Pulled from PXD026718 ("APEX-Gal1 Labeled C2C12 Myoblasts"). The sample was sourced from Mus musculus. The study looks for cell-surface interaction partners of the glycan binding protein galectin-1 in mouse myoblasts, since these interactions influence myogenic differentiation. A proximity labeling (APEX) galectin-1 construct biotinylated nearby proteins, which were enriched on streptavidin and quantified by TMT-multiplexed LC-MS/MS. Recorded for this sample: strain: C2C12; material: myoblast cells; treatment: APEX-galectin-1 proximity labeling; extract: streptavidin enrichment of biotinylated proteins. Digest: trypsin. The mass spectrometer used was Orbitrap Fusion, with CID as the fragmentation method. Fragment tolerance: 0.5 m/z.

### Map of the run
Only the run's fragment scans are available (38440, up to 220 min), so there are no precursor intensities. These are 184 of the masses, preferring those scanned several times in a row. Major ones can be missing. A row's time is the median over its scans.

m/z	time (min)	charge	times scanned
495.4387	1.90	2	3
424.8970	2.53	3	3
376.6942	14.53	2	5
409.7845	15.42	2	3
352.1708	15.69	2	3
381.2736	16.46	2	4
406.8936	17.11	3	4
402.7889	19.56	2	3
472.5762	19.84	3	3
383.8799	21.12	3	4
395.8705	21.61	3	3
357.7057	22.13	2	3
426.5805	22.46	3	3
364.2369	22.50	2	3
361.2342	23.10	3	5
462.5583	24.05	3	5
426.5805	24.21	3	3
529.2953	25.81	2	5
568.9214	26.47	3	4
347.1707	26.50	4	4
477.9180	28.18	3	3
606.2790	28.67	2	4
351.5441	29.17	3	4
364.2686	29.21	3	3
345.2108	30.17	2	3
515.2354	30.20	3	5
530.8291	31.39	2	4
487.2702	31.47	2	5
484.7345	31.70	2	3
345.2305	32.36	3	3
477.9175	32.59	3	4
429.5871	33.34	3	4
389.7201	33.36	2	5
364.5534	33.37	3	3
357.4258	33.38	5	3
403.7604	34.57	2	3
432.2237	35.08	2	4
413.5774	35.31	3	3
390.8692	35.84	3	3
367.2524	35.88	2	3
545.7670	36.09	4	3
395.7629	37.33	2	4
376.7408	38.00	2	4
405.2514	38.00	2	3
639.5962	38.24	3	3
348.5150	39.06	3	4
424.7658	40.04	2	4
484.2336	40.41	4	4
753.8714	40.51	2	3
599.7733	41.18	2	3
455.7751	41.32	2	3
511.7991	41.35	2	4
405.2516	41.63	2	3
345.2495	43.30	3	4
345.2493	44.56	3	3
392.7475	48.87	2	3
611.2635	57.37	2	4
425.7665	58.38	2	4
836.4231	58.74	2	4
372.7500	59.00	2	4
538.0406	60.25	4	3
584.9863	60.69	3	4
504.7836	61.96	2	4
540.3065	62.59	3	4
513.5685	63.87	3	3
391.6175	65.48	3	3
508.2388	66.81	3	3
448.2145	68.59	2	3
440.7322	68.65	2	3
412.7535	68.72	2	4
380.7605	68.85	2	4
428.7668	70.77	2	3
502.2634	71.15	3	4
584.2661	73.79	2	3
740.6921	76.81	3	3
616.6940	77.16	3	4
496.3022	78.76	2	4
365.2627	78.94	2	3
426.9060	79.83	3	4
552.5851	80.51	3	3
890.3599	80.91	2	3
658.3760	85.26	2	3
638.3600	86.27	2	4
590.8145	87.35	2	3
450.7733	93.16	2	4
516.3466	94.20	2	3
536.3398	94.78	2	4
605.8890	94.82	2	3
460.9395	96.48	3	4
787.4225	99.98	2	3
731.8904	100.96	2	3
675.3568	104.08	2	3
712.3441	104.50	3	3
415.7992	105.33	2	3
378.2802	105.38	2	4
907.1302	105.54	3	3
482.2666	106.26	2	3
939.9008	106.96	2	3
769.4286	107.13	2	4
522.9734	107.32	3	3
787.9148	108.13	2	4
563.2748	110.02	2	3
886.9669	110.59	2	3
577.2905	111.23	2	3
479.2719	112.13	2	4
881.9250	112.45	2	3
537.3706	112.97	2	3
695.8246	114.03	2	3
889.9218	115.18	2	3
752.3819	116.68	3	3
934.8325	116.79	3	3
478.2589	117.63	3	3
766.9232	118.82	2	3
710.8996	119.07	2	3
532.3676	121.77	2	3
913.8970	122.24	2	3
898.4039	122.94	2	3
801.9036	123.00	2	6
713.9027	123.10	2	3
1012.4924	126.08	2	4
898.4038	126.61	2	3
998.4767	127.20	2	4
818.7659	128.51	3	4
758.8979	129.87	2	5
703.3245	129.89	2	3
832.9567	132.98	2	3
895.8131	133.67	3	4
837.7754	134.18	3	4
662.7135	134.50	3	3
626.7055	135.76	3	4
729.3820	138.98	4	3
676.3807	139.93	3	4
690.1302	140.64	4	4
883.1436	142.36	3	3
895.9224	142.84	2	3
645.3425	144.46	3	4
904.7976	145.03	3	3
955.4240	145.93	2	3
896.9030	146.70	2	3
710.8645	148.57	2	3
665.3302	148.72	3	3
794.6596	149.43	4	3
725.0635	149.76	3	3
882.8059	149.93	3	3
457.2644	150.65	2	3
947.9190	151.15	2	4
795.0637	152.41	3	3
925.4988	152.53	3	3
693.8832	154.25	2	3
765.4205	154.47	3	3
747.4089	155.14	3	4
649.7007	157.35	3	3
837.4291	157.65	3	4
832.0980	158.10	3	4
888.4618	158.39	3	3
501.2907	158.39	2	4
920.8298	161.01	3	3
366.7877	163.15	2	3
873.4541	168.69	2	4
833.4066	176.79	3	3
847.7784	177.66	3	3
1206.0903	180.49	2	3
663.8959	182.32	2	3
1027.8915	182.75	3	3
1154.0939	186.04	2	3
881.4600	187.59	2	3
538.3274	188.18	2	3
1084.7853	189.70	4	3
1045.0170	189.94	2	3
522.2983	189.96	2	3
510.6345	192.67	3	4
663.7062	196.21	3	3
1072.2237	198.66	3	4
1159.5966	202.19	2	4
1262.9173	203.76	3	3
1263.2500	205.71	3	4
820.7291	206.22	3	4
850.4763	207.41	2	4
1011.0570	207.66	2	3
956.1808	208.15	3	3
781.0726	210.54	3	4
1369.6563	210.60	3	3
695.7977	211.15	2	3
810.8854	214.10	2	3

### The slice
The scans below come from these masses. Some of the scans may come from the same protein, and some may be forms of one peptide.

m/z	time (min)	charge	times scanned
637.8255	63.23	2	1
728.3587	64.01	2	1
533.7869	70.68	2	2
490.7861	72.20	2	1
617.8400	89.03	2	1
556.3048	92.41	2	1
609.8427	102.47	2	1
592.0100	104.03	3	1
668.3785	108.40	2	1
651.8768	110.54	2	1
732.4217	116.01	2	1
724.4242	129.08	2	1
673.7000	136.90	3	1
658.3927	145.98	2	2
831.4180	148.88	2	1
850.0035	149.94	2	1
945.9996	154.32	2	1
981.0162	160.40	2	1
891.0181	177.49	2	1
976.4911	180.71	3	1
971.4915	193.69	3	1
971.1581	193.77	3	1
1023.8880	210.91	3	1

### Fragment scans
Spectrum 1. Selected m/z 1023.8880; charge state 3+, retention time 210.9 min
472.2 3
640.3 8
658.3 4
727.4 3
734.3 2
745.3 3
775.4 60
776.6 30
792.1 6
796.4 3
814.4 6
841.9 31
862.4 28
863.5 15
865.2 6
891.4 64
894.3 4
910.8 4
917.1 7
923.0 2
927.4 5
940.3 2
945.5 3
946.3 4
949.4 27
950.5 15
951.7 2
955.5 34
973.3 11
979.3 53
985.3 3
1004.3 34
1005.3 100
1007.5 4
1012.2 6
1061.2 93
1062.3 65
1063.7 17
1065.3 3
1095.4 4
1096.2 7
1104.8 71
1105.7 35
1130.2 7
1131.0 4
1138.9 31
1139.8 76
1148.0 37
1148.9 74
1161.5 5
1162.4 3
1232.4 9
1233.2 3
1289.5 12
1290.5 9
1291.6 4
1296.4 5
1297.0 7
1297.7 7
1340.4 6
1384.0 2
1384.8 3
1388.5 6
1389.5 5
Interpretation: (tmt)-VLEDALAAIGREDVVQVLSSPAESSSVV
ID confidence: secure, 99%
Peak annotations:
- b18(2+), 1061.2
- b19(2+), 1104.8
- b15(2+), 891.4
- y8, 775.4
- b20(2+), 1148.0
- b17(2+), 1004.3
- b16(2+), 955.5
- b14(2+), 841.9
- y9, 862.4
- y10, 949.4
- y9+i, 863.5
- y10+i, 950.5
- y13, 1289.5
- y19(2+), 973.3
- y13+i, 1290.5
- b22(2+), 1232.4
- b24(2+), 1340.4
- y12, 1161.5
- y12+i, 1162.4
- b25(2+), 1384.0

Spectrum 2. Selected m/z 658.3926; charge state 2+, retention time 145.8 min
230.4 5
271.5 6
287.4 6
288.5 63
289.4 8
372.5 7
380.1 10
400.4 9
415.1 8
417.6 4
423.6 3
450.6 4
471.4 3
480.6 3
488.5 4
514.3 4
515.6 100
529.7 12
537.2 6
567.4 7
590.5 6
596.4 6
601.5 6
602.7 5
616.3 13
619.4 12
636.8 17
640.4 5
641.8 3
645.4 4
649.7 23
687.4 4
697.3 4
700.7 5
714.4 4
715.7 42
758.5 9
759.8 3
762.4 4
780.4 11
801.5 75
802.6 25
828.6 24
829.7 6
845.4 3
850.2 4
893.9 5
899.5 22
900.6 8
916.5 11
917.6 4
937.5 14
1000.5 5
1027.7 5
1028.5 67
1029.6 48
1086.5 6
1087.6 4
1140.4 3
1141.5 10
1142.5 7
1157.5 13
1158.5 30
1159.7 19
Interpretation: unassigned

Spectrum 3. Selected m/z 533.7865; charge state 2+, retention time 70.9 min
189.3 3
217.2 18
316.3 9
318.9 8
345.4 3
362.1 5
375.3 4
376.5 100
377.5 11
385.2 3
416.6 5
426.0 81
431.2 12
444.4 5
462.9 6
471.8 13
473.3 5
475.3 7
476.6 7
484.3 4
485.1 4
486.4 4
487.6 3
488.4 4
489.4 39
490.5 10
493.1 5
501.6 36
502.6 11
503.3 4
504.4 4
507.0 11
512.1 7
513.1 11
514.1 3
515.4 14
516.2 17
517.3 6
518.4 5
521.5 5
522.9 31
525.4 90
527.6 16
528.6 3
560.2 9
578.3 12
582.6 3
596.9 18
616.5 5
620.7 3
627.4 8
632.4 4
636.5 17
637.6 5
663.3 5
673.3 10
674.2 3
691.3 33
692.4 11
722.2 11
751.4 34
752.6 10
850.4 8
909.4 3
Interpretation: SEVDM(ox)LK(tmt)
ID confidence: secure, 99%
Peak annotations:
- y1 or y4(2+), 376.5
- y5(2+), 426.0
- y2, 489.4
- y4, 751.4
- b6, 691.3
- b2, 217.2
- y3, 636.5
- b5, 578.3
- b4, 431.2
- b6+i, 692.4
- y2+i, 490.5
- y4+i, 752.6
- b6-H2O, 673.3
- b3, 316.3
- b5-H2O, 560.2
- y5, 850.4
- y3+i, 637.6
- b6-H2O+i, 674.2
- a2, 189.3

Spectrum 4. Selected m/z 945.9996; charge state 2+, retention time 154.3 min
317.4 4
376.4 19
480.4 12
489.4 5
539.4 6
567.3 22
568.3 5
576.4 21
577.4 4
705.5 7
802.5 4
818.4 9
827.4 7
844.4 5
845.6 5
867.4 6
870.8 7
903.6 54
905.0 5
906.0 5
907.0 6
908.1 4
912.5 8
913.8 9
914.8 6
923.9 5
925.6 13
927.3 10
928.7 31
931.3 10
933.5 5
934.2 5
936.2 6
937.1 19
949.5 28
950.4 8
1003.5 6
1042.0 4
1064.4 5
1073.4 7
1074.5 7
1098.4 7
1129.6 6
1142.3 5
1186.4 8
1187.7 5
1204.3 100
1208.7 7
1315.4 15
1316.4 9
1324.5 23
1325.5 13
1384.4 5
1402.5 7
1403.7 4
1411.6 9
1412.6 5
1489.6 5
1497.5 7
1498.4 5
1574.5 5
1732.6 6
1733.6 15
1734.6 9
Interpretation: (tmt)-SYSPYDMLESIK(tmt)
ID confidence: secure, 99%
Peak annotations:
- y6, 949.5
- y9, 1324.5
- b3, 567.3
- y3, 576.4
- precursor-H2O(2+), 937.1
- y1, 376.4
- b9, 1315.4
- y9+i, 1325.5
- b2, 480.4
- b9+i, 1316.4
- y5, 818.4
- y10, 1411.6
- b8, 1186.4
- y6+i, 950.4
- y4, 705.5
- b10, 1402.5
- b7, 1073.4
- b5, 827.4
- a3, 539.4
- y2, 489.4
- y7, 1064.4
- y10+i, 1412.6
- b3+i, 568.3
- y3+i, 577.4
- b1, 317.4

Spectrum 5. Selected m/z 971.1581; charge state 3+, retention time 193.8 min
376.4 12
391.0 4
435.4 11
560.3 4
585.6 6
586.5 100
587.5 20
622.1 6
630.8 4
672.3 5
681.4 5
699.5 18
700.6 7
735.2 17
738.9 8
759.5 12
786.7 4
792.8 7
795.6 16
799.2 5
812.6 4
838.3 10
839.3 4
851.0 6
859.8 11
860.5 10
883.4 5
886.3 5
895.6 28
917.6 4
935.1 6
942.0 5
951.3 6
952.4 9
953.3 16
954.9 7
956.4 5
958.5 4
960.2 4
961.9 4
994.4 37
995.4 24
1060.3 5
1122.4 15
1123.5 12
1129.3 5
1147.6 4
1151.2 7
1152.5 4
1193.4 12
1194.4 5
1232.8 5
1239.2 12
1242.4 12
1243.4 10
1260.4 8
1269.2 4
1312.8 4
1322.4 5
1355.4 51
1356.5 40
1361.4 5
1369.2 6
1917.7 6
Interpretation: (tmt)-GMLDIGDESLTDLEAQPYEAVFLR
ID confidence: probable, 90%
Peak annotations:
- y8, 994.4
- b15(2+), 895.6
- y8+i, 995.4
- b13(2+), 795.6
- y9, 1122.4
- b10-H2O, 1242.4
- b5, 759.5
- y10, 1193.4
- b21(2+), 1239.2
- y9+i, 1123.5
- b14(2+), 859.8
- y3, 435.4
- b10-H2O+i, 1243.4
- b12(2+), 738.9
- b10, 1260.4
- b16, 1917.7
- b23(2+), 1369.2
- b14-H2O(2+), 851.0
- b9-H2O, 1129.3
- b8, 1060.3
- y11, 1322.4
- b15-H2O(2+), 886.3
- y10+i, 1194.4
- b11, 1361.4
- b9, 1147.6

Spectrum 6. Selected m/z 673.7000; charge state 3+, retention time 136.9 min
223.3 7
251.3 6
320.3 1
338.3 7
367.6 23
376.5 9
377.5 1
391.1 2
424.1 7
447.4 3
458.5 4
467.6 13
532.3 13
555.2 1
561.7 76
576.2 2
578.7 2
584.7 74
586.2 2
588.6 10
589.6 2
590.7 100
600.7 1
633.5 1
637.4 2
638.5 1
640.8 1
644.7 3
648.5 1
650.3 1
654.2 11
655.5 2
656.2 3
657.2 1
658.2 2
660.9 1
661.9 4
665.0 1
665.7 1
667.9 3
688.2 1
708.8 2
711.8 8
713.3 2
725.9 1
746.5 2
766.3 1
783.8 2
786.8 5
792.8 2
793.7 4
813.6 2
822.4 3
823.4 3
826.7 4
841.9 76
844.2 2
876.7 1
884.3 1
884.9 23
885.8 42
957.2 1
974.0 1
Interpretation: SYSPYDMLESIK(tmt)K(tmt)
ID confidence: secure, 99%
Peak annotations:
- y11(3+), 590.7
- y10(3+), 561.7
- y10(2+), 841.9
- y11-H2O(3+), 584.7
- y11(2+), 884.9
- y2(2+), 367.6
- y4(2+), 467.6
- y5(2+), 532.3
- y7(2+), 654.2
- y6(2+), 588.6
- y1, 376.5
- y8(2+), 711.8
- a2, 223.3
- y3(2+), 424.1
- b3, 338.3
- b2, 251.3
- b12(2+), 822.4
- precursor-H2O(3+), 667.9
- b12-H2O(2+), 813.6
- y1+i, 377.5

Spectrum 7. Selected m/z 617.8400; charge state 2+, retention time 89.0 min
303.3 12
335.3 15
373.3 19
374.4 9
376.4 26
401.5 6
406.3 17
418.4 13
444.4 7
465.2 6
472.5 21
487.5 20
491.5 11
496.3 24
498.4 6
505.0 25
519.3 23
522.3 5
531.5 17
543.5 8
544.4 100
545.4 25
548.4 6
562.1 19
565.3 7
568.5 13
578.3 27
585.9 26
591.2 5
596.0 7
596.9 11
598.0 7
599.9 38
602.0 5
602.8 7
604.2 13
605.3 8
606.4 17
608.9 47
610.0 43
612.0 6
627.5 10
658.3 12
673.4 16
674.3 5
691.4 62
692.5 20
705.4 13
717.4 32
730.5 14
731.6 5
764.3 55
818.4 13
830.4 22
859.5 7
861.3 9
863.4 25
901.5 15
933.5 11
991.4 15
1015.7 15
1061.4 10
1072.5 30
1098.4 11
Interpretation: LLM(ox)MGEPAK(tmt)
ID confidence: probable, 95%
Peak annotations:
- y3, 544.4
- b6, 691.4
- precursor-H2O(2+), 608.9
- y1, 376.4
- y3+i, 545.4
- y7(2+), 505.0
- b6+i, 692.5
- b6-H2O or y4, 673.4
- y5, 730.5
- b8, 859.5
- y5+i, 731.6

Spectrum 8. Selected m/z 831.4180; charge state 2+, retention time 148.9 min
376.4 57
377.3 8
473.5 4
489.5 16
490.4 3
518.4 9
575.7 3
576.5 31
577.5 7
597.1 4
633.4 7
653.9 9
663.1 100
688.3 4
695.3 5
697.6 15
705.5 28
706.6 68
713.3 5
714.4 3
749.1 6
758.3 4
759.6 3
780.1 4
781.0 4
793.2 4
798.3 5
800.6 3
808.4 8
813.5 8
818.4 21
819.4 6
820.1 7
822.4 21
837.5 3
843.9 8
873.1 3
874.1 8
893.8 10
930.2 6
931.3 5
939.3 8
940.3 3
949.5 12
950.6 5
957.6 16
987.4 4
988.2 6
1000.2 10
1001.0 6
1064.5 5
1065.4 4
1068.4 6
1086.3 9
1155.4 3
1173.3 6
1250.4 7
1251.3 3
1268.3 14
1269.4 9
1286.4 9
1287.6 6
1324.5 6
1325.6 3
Against scan 4, this peptide measures about 229.16 Da lighter. Recurring here: scan 4's y1, y2, y3, y4, y5, y6, y7 and y9. Shifted by that mass: scan 4's b8 to 957.6, b9 to 1086.3, b10 to 1173.3.
Interpretation: SYSPYDMLESIK(tmt)
ID confidence: secure, 99%
Peak annotations:
- y9(2+), 663.1
- y10(2+), 706.6
- y1, 376.4
- y3, 576.5
- y4, 705.5
- y5, 818.4
- precursor-H2O(2+), 822.4
- y2, 489.5
- b8, 957.6
- y10-H2O(2+), 697.6
- y6, 949.5
- b9, 1086.3
- y9-H2O(2+), 653.9
- b11, 1286.4
- y1+i, 377.3
- b8-H2O, 939.3
- y3+i, 577.5
- y5+i, 819.4
- y9, 1324.5
- b9-H2O, 1068.4
- b10, 1173.3
- b11+i, 1287.6
- y7, 1064.5
- y6+i, 950.6
- b6-H2O, 695.3
- b6, 713.3
- y7+i, 1065.4
- y4-NH3, 688.3
- y9+i, 1325.6
- y2+i, 490.4
- b8-H2O+i, 940.3
- b10-H2O, 1155.4
- y5-H2O, 800.6

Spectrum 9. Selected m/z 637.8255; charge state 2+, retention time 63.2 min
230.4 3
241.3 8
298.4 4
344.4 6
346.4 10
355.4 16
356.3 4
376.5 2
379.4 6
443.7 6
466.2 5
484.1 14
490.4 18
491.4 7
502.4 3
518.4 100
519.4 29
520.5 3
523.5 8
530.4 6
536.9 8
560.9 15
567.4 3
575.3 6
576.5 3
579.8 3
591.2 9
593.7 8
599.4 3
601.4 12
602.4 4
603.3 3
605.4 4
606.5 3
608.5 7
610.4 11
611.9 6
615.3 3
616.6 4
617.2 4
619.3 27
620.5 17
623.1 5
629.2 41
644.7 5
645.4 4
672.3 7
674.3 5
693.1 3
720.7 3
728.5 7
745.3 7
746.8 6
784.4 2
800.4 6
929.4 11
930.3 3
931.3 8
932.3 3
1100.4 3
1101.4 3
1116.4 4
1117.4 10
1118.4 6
Interpretation: (tmt)-NWAAQEGNR
ID confidence: secure, 99%
Peak annotations:
- precursor-H2O(2+), 629.2
- b3, 601.4
- b6, 929.4
- y3, 346.4
- y8, 931.3
- y7, 745.3
- b4, 672.3
- b1, 344.4
- b5, 800.4
- b2, 530.4
- y6, 674.3
- b3+i, 602.4
- b8, 1100.4
- y8+i, 932.3
- b6+i, 930.3
- b8+i, 1101.4

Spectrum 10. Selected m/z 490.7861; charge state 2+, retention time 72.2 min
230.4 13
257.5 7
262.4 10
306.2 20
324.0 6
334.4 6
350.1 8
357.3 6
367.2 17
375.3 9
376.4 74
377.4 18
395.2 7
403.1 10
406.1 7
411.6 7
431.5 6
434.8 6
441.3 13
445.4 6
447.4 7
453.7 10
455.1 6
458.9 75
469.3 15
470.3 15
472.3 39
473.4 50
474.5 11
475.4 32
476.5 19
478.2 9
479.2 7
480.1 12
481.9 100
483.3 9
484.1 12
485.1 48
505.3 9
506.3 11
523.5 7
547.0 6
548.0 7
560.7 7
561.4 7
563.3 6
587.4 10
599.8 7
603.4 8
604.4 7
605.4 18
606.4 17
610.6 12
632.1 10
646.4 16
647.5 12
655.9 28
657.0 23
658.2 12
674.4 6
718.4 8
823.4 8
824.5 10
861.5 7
Interpretation: SSSLMVK(tmt)
ID confidence: probable, 95%
Peak annotations:
- precursor-H2O(2+), 481.9
- y1, 376.4
- y2, 475.4
- b6, 605.4
- y1+i, 377.4
- b5, 506.3
- b3, 262.4
- b6-H2O, 587.4
- b4, 375.3
- y6(2+), 447.4
- b4-H2O, 357.3

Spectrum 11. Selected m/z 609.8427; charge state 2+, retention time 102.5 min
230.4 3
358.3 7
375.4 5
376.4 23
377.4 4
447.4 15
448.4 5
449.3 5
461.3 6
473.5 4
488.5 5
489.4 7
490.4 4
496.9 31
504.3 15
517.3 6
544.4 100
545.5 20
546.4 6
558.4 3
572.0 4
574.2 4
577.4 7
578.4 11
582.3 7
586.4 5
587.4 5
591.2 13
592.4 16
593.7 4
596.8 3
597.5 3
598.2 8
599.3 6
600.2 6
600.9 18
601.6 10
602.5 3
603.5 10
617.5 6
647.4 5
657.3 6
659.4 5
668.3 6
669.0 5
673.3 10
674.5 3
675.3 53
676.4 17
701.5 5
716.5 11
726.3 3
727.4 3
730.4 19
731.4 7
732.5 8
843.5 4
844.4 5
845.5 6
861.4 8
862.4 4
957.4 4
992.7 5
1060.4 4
Compared with scan 7, this peptide measures about 15.99 Da lighter. The peaks in common include scan 7's y1, y3 and y5. Moved by the same mass, divided by the ion's charge: scan 7's b6 to 675.3, y7(2+) to 496.9.
Interpretation: LLMMGEPAK(tmt)
ID confidence: secure, 99%
Peak annotations:
- y3, 544.4
- b6, 675.3
- y7(2+), 496.9
- y1, 376.4
- y3+i, 545.5
- y5, 730.4
- precursor-H2O(2+), 600.9
- b6+i, 676.4
- y2, 447.4
- y4, 673.3
- y6, 861.4
- b4, 489.4
- y5+i, 731.4
- b6-H2O, 657.3
- a4, 461.3
- y2+i, 448.4
- a6, 647.4
- y6-NH3, 844.4
- y7, 992.7
- y6+i, 862.4
- y1+i, 377.4

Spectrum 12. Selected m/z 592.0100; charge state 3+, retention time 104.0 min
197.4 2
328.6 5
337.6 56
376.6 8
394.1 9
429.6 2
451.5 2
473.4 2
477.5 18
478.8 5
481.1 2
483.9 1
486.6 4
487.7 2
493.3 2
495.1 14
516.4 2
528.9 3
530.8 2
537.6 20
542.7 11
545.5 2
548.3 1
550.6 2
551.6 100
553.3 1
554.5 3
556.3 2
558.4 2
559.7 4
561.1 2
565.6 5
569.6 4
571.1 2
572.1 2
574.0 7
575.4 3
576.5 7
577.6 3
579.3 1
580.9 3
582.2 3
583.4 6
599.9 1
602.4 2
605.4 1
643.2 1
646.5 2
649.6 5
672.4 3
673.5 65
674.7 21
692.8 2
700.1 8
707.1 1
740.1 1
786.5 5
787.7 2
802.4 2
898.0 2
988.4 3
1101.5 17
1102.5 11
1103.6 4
Interpretation: AEDK(tmt)EWIPVTK(tmt)
ID confidence: secure, 99%
Peak annotations:
- y7(2+) or b7(2+), 551.6
- y4, 673.5
- b4(2+) or y4(2+), 337.6
- y4+i, 674.7
- y2, 477.5
- b7 or y7, 1101.5
- b6(2+), 495.1
- y5(2+), 394.1
- y1, 376.6
- b10(2+), 700.1
- y3, 576.5
- b9(2+), 649.6
- y5, 786.5
- y3+i, 577.6
- b6, 988.4
- y5+i, 787.7

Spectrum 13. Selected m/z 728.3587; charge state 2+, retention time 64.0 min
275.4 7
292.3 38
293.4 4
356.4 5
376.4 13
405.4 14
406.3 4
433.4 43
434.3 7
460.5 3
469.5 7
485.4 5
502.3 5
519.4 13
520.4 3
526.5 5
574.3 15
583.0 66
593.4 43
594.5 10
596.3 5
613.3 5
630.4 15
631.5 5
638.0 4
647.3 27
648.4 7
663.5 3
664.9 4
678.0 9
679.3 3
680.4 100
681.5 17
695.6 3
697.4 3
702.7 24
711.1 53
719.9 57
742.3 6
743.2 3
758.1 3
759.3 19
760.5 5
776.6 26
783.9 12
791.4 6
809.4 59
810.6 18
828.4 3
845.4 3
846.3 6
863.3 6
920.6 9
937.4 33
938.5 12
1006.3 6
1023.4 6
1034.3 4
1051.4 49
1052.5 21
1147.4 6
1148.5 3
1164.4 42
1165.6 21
Interpretation: YQLNQESC(cam)GK(tmt)
ID confidence: secure, 99%
Peak annotations:
- y4, 680.4
- y8(2+), 583.0
- y5, 809.4
- y7, 1051.4
- y3, 593.4
- y2, 433.4
- y8, 1164.4
- b2, 292.3
- y6, 937.4
- b5, 647.3
- b6, 776.6
- y7+i, 1052.5
- y8+i, 1165.6
- b6-NH3, 759.3
- y5+i, 810.6
- y4+i, 681.5
- b5-NH3, 630.4
- b3 or y5(2+), 405.4
- b4, 519.4
- y1, 376.4
- y6+i, 938.5
- y3+i, 594.5
- y6-NH3, 920.6
- b2-NH3, 275.4
- y6(2+), 469.5
- y2+i, 434.3
- b5+i, 648.4
- b8, 1023.4
- y5-H2O, 791.4
- b7, 863.3
- b7-NH3, 846.3
- y7(2+), 526.5
- b6-NH3+i, 760.5
- b4-NH3, 502.3
- b5-NH3+i, 631.5
- b7-H2O, 845.4
- b4+i, 520.4
- y4-NH3, 663.5

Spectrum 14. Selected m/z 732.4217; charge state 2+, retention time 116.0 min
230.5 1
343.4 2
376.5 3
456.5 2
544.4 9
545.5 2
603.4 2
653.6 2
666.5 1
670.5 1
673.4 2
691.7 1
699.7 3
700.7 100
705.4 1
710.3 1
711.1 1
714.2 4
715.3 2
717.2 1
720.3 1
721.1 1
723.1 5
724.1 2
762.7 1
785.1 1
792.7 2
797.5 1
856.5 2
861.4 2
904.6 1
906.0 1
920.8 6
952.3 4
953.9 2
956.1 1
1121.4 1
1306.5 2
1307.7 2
Relative to scan 7, this peptide measures about 229.16 Da heavier. The peaks in common include scan 7's y1 and y3. Shifted by that mass: scan 7's b6 to 920.8.
Interpretation: (tmt)-LLM(ox)MGEPAK(tmt)
ID confidence: probable, 90%
Peak annotations:
- y3, 544.4
- b6, 920.8
- y1, 376.5
- b2, 456.5
- y3+i, 545.5

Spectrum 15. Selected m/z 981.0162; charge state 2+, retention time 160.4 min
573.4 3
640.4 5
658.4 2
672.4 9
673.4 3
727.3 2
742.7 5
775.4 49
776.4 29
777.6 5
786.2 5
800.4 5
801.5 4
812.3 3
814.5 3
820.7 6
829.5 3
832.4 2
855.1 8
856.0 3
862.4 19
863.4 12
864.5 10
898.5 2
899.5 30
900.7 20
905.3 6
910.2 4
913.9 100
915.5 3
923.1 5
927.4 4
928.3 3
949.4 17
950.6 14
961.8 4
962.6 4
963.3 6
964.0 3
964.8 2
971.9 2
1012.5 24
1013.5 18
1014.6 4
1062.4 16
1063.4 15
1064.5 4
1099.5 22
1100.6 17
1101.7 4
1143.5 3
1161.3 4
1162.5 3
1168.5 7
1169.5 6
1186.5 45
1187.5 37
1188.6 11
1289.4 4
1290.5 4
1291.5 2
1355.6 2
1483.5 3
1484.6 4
Against scan 1, this peptide measures about 1108.62 Da lighter. Shared peaks include that scan's y8, y9 and y10.
Interpretation: (tmt)-EDVVQVLSSPAESSSVV
ID confidence: secure, 99%
Peak annotations:
- y8, 775.4
- b9, 1186.5
- b9+i, 1187.5
- b6, 899.5
- y8+i, 776.4
- b7, 1012.5
- b8, 1099.5
- y9, 862.4
- b7+i, 1013.5
- b8+i, 1100.6
- y10, 949.4
- y11, 1062.4
- y9+i, 863.4
- b4, 672.4
- b9-H2O, 1168.5
- b5, 800.4
- b3, 573.4
- b4+i, 673.4
- y12-H2O, 1143.5
- precursor-H2O(2+), 971.9

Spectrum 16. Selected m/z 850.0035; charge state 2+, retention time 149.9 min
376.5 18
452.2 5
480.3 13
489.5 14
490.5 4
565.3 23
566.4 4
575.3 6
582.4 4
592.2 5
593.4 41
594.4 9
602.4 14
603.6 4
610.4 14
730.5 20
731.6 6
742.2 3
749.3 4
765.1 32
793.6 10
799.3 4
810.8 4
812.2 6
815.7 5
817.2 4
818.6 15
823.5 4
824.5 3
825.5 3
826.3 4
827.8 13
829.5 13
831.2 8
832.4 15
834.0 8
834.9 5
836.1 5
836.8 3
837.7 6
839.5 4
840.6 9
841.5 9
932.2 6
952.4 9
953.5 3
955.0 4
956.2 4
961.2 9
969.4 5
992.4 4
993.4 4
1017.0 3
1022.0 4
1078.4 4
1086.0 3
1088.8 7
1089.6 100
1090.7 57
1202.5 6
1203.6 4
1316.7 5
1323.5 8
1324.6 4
Interpretation: IGPDNLPYVQILK(tmt)
ID confidence: secure, 99%
Peak annotations:
- y7, 1089.6
- y7+i, 1090.7
- b6-NH3, 593.4
- y11(2+), 765.1
- y4, 730.5
- y1, 376.5
- y2, 489.5
- b6, 610.4
- y3, 602.4
- b5-NH3, 480.3
- y5, 829.5
- y12(2+), 793.6
- b6-NH3+i, 594.4
- b9-NH3, 952.4
- y4+i, 731.6
- b6-H2O, 592.2
- y9, 1316.7
- b9, 969.4
- y3+i, 603.6
- y2+i, 490.5
- a6, 582.4
- b9-NH3+i, 953.5

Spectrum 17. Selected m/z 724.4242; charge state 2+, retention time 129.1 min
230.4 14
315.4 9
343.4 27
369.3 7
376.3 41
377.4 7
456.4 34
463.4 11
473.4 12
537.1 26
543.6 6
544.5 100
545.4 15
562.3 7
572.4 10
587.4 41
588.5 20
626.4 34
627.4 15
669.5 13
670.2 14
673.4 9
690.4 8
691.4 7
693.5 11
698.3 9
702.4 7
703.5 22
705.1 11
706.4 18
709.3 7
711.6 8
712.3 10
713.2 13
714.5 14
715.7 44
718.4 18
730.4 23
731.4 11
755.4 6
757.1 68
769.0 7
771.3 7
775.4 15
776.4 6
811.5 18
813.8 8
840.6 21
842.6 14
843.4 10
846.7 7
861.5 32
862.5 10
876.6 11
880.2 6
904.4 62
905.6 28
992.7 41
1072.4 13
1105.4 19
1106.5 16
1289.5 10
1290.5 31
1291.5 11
Relative to scan 11, the neutral mass is about 229.16 Da heavier. Shared peaks include scan 11's y1, y3, y4, y5, y6 and y7. Moved by the same mass: scan 11's b4 to 718.4, b6 to 904.4.
Interpretation: (tmt)-LLMMGEPAK(tmt)
ID confidence: secure, 99%
Peak annotations:
- y3, 544.5
- b6, 904.4
- precursor-H2O(2+), 715.7
- b3, 587.4
- y1, 376.3
- y7, 992.7
- b2, 456.4
- y6, 861.5
- b6+i, 905.6
- b1, 343.4
- y5, 730.4
- b3+i, 588.5
- y8, 1105.4
- b4, 718.4
- y8+i, 1106.5
- b5, 775.4
- y3+i, 545.4
- b8, 1072.4
- y5+i, 731.4
- y6+i, 862.5
- y4, 673.4
- a1, 315.4
- y1+i, 377.4
- b5+i, 776.4

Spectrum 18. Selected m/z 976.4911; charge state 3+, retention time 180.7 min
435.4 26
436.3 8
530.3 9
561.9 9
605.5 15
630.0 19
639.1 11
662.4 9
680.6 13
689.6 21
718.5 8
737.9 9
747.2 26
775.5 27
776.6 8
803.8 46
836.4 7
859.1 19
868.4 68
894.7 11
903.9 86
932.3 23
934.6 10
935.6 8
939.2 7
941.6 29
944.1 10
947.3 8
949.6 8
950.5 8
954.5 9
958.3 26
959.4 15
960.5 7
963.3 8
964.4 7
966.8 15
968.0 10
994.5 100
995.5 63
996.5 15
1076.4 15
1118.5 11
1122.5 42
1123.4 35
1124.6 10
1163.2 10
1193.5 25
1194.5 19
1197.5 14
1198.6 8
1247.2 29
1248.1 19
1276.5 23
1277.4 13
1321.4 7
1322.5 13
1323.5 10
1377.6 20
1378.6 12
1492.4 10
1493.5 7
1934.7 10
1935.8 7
Relative to scan 5, the neutral mass is about 16.00 Da heavier. Shared peaks include that scan's y3, y8, y9, y10 and y11. Shifted by that mass, divided by the ion's charge: scan 5's b5 to 775.5, b8 to 1076.4, b10 to 1276.5, b11 to 1377.6, b13(2+) to 803.8.
Interpretation: (tmt)-GM(ox)LDIGDESLTDLEAQPYEAVFLR
ID confidence: secure, 99%
Peak annotations:
- y8, 994.5
- b15(2+), 903.9
- b14(2+), 868.4
- y8+i, 995.5
- b13(2+), 803.8
- y9, 1122.5
- y9+i, 1123.4
- b21(2+), 1247.2
- b5, 775.5
- y3, 435.4
- y10, 1193.5
- b10, 1276.5
- b11, 1377.6
- b14-H2O(2+), 859.1
- y10+i, 1194.5
- b8, 1076.4
- y5, 605.5
- b20(2+), 1197.5
- b10+i, 1277.4
- y11, 1322.5
- b11+i, 1378.6
- b12, 1492.4
- y11+i, 1323.5
- y9(2+), 561.9
- b12-H2O(2+), 737.9
- y12(2+), 718.5
- b7, 947.3
- b5+i, 776.6
- y3+i, 436.3
- b12+i, 1493.5
- y23(2+), 1321.4

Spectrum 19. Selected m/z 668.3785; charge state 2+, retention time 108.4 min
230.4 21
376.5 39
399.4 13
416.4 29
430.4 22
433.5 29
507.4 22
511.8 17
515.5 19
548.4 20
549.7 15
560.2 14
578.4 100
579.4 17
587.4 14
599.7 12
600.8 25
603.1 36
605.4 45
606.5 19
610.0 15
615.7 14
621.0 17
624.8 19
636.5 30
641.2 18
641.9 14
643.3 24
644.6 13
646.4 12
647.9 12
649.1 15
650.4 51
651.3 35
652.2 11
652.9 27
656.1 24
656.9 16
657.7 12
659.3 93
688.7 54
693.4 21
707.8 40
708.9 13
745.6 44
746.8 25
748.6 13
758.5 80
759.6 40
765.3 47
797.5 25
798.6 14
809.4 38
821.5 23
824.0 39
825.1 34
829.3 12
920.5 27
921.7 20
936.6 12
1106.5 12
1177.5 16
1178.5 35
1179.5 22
Interpretation: (tmt)-WVQDAMK(tmt)
ID confidence: secure, 98%
Peak annotations:
- y3, 578.4
- precursor-H2O(2+), 659.3
- b4, 758.5
- b4+i, 759.6
- y1, 376.5
- b1, 416.4
- y6, 920.5
- b3, 643.3
- y5, 821.5
- y2, 507.4
- y4, 693.4
- y6+i, 921.7
- b2, 515.5
- y3+i, 579.4
- b5, 829.3

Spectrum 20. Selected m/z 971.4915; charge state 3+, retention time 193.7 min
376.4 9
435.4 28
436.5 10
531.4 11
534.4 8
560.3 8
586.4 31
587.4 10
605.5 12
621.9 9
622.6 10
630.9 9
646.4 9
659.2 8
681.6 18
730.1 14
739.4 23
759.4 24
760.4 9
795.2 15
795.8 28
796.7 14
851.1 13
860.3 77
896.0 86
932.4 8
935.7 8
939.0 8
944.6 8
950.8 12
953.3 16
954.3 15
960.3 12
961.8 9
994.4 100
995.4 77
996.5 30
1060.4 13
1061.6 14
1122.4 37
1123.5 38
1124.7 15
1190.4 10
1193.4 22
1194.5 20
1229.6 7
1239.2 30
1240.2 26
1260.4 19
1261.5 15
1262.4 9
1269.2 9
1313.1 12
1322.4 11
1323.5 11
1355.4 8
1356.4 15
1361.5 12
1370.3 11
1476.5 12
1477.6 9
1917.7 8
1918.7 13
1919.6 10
Interpretation: (tmt)-GMLDIGDESLTDLEAQPYEAVFLR picked at isotope +1
ID confidence: secure, 98%
Peak annotations:
- y8, 994.4
- b14(2+), 860.3
- y8+i, 995.4
- y9, 1122.4
- y3, 435.4
- b13(2+), 795.8
- b5, 759.4
- y10, 1193.4
- y10+i, 1194.5
- b10, 1260.4
- b10+i, 1261.5
- b14-H2O(2+), 851.1
- b8, 1060.4
- b12, 1476.5
- b11, 1361.5
- y23(2+) or b22(2+), 1313.1
- y5, 605.5
- y11, 1322.4
- y11+i, 1323.5
- b3, 531.4
- y3+i, 436.5
- b10(2+), 630.9
- b4, 646.4
- b12+i, 1477.6
- b5+i, 760.4
- y4, 534.4
- b16, 1917.7

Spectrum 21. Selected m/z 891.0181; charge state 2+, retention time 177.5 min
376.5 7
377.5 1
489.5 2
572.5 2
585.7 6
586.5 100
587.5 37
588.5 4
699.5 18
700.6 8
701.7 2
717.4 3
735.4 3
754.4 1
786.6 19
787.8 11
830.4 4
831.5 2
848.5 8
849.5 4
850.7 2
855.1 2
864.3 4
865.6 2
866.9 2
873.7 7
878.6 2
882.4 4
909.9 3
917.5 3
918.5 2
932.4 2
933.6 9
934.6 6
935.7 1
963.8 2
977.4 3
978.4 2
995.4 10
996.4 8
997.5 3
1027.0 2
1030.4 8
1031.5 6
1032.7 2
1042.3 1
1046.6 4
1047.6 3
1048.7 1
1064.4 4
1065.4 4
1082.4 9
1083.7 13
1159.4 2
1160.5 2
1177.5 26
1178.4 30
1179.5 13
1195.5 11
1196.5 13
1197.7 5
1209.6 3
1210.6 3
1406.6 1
Interpretation: SLEEIYLFSLPIK(tmt)
ID confidence: secure, 99%
Peak annotations:
- y3, 586.5
- y3+i, 587.5
- b10-H2O, 1177.5
- y5, 786.6
- y4, 699.5
- b10, 1195.5
- b8, 995.4
- y6, 933.6
- b9, 1082.4
- y4+i, 700.6
- b8+i, 996.4
- b7, 848.5
- y1, 376.5
- y6+i, 934.6
- y7, 1046.6
- b7+i, 849.5
- b7-H2O, 830.4
- b9-H2O, 1064.4
- y8, 1209.6
- y7+i, 1047.6
- b8-H2O, 977.4
- b6, 735.4
- y8+i, 1210.6
- b7-H2O+i, 831.5
- y1+i, 377.5

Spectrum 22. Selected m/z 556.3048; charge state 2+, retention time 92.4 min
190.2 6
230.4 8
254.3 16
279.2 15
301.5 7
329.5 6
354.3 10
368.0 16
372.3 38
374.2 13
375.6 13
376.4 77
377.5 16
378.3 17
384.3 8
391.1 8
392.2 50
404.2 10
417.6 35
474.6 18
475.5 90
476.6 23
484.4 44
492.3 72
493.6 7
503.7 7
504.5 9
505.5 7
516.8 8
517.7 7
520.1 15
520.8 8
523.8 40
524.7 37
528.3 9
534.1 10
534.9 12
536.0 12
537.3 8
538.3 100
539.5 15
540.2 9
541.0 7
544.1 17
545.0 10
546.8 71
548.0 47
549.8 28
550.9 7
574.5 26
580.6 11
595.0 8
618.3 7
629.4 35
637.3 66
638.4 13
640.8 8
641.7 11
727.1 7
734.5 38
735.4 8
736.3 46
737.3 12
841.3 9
Interpretation: DYVC(cam)VVK(tmt)
ID confidence: probable, 95%
Peak annotations:
- b4, 538.3
- y2, 475.5
- y1, 376.4
- b5, 637.3
- b6, 736.3
- y4, 734.5
- y5(2+), 417.6
- y3, 574.5
- y2+i, 476.6
- b3, 378.3
- y1+i, 377.5
- y4(2+), 368.0
- b2, 279.2
- b4+i, 539.5
- b5+i, 638.4
- b6+i, 737.3
- y4+i, 735.4

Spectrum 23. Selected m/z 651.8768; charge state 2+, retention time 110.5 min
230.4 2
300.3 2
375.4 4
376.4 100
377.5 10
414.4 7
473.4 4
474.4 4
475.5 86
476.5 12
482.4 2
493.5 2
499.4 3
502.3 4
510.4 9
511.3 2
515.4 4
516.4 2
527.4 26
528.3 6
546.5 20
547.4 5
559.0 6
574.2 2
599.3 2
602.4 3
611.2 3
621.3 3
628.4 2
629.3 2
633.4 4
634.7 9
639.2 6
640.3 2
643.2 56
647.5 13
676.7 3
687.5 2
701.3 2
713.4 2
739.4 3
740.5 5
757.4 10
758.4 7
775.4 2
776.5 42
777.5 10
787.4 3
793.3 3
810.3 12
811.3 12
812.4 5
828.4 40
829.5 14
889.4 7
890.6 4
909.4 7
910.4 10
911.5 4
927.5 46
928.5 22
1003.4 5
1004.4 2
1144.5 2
Interpretation: DALNIETAVK(tmt)
ID confidence: secure, 99%
Peak annotations:
- y1, 376.4
- y2, 475.5
- precursor-H2O(2+), 643.2
- b9, 927.5
- y5, 776.5
- b8, 828.4
- b5, 527.4
- b9+i, 928.5
- y3, 546.5
- b8+i, 829.5
- y4, 647.5
- b8-H2O, 810.3
- y2+i, 476.5
- b9-NH3, 910.4
- y5+i, 777.5
- b7, 757.4
- y1+i, 377.5
- b5-NH3, 510.4
- b4, 414.4
- b9-H2O, 909.4
- y8(2+), 559.0
- b7-NH3, 740.5
- y3+i, 547.4
- y7(2+), 502.3
- b9-NH3+i, 911.5
- b7-H2O, 739.4
- a6, 628.4
- b5-NH3+i, 511.3

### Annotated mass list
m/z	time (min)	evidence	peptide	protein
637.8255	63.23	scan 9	(tmt)-NWAAQEGNR	Nradd
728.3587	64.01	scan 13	YQLNQESC(cam)GK(tmt)	Cx3cl1
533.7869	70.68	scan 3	SEVDM(ox)LK(tmt)	Anxa2
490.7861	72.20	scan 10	SSSLMVK(tmt)	Bcam
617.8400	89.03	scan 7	LLM(ox)MGEPAK(tmt)	Nradd
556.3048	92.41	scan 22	DYVC(cam)VVK(tmt)	Bcam
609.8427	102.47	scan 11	LLMMGEPAK(tmt)	Nradd
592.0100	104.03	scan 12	AEDK(tmt)EWIPVTK(tmt)	Rps2
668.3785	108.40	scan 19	(tmt)-WVQDAMK(tmt)	Cx3cl1
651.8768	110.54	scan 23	DALNIETAVK(tmt)	Anxa2
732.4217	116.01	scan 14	(tmt)-LLM(ox)MGEPAK(tmt)	Nradd
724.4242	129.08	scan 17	(tmt)-LLMMGEPAK(tmt)	Nradd
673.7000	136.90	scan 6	SYSPYDMLESIK(tmt)K(tmt)	Anxa2
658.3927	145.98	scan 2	unknown	-
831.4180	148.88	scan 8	SYSPYDMLESIK(tmt)	Anxa2
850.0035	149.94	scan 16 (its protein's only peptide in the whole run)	IGPDNLPYVQILK(tmt)	Fgfr1 (rests on one peptide)
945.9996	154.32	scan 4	(tmt)-SYSPYDMLESIK(tmt)	Anxa2
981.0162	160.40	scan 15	(tmt)-EDVVQVLSSPAESSSVV	Nradd
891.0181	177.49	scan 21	SLEEIYLFSLPIK(tmt)	Rps2
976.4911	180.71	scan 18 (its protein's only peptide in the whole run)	(tmt)-GM(ox)LDIGDESLTDLEAQPYEAVFLR	P3h4 (rests on one peptide)
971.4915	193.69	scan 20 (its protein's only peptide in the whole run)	(tmt)-GMLDIGDESLTDLEAQPYEAVFLR picked at isotope +1	P3h4 (rests on one peptide)
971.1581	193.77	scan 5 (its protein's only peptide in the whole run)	(tmt)-GMLDIGDESLTDLEAQPYEAVFLR	P3h4 (rests on one peptide)
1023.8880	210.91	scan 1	(tmt)-VLEDALAAIGREDVVQVLSSPAESSSVV	Nradd

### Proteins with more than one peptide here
- Scans 1, 7, 9, 11, 14, 15 and 17: 4 peptides of Death domain-containing membrane protein NRADD (Nradd, Q8CJ26). These scans cover residues 148-156, 188-196 and 201-228 of its 228 residues.
- Scans 3, 4, 6, 8 and 23: 4 peptides of Annexin A2 (Anxa2, P07356). These scans cover residues 38-47, 234-246 and 296-302 of its 339 residues.
- Scans 10 and 22: 2 peptides of Basal cell adhesion molecule (Bcam, Q9R069). These scans cover residues 115-121 and 498-504 of its 622 residues.
- Scans 12 and 21: 2 peptides of Small ribosomal subunit protein uS5 (Rps2, P25444). These scans cover residues 55-65 and 77-89 of its 293 residues.
- Scans 13 and 19: 2 peptides of Fractalkine (Cx3cl1, O35188). These scans cover residues 51-60 and 81-87 of its 395 residues.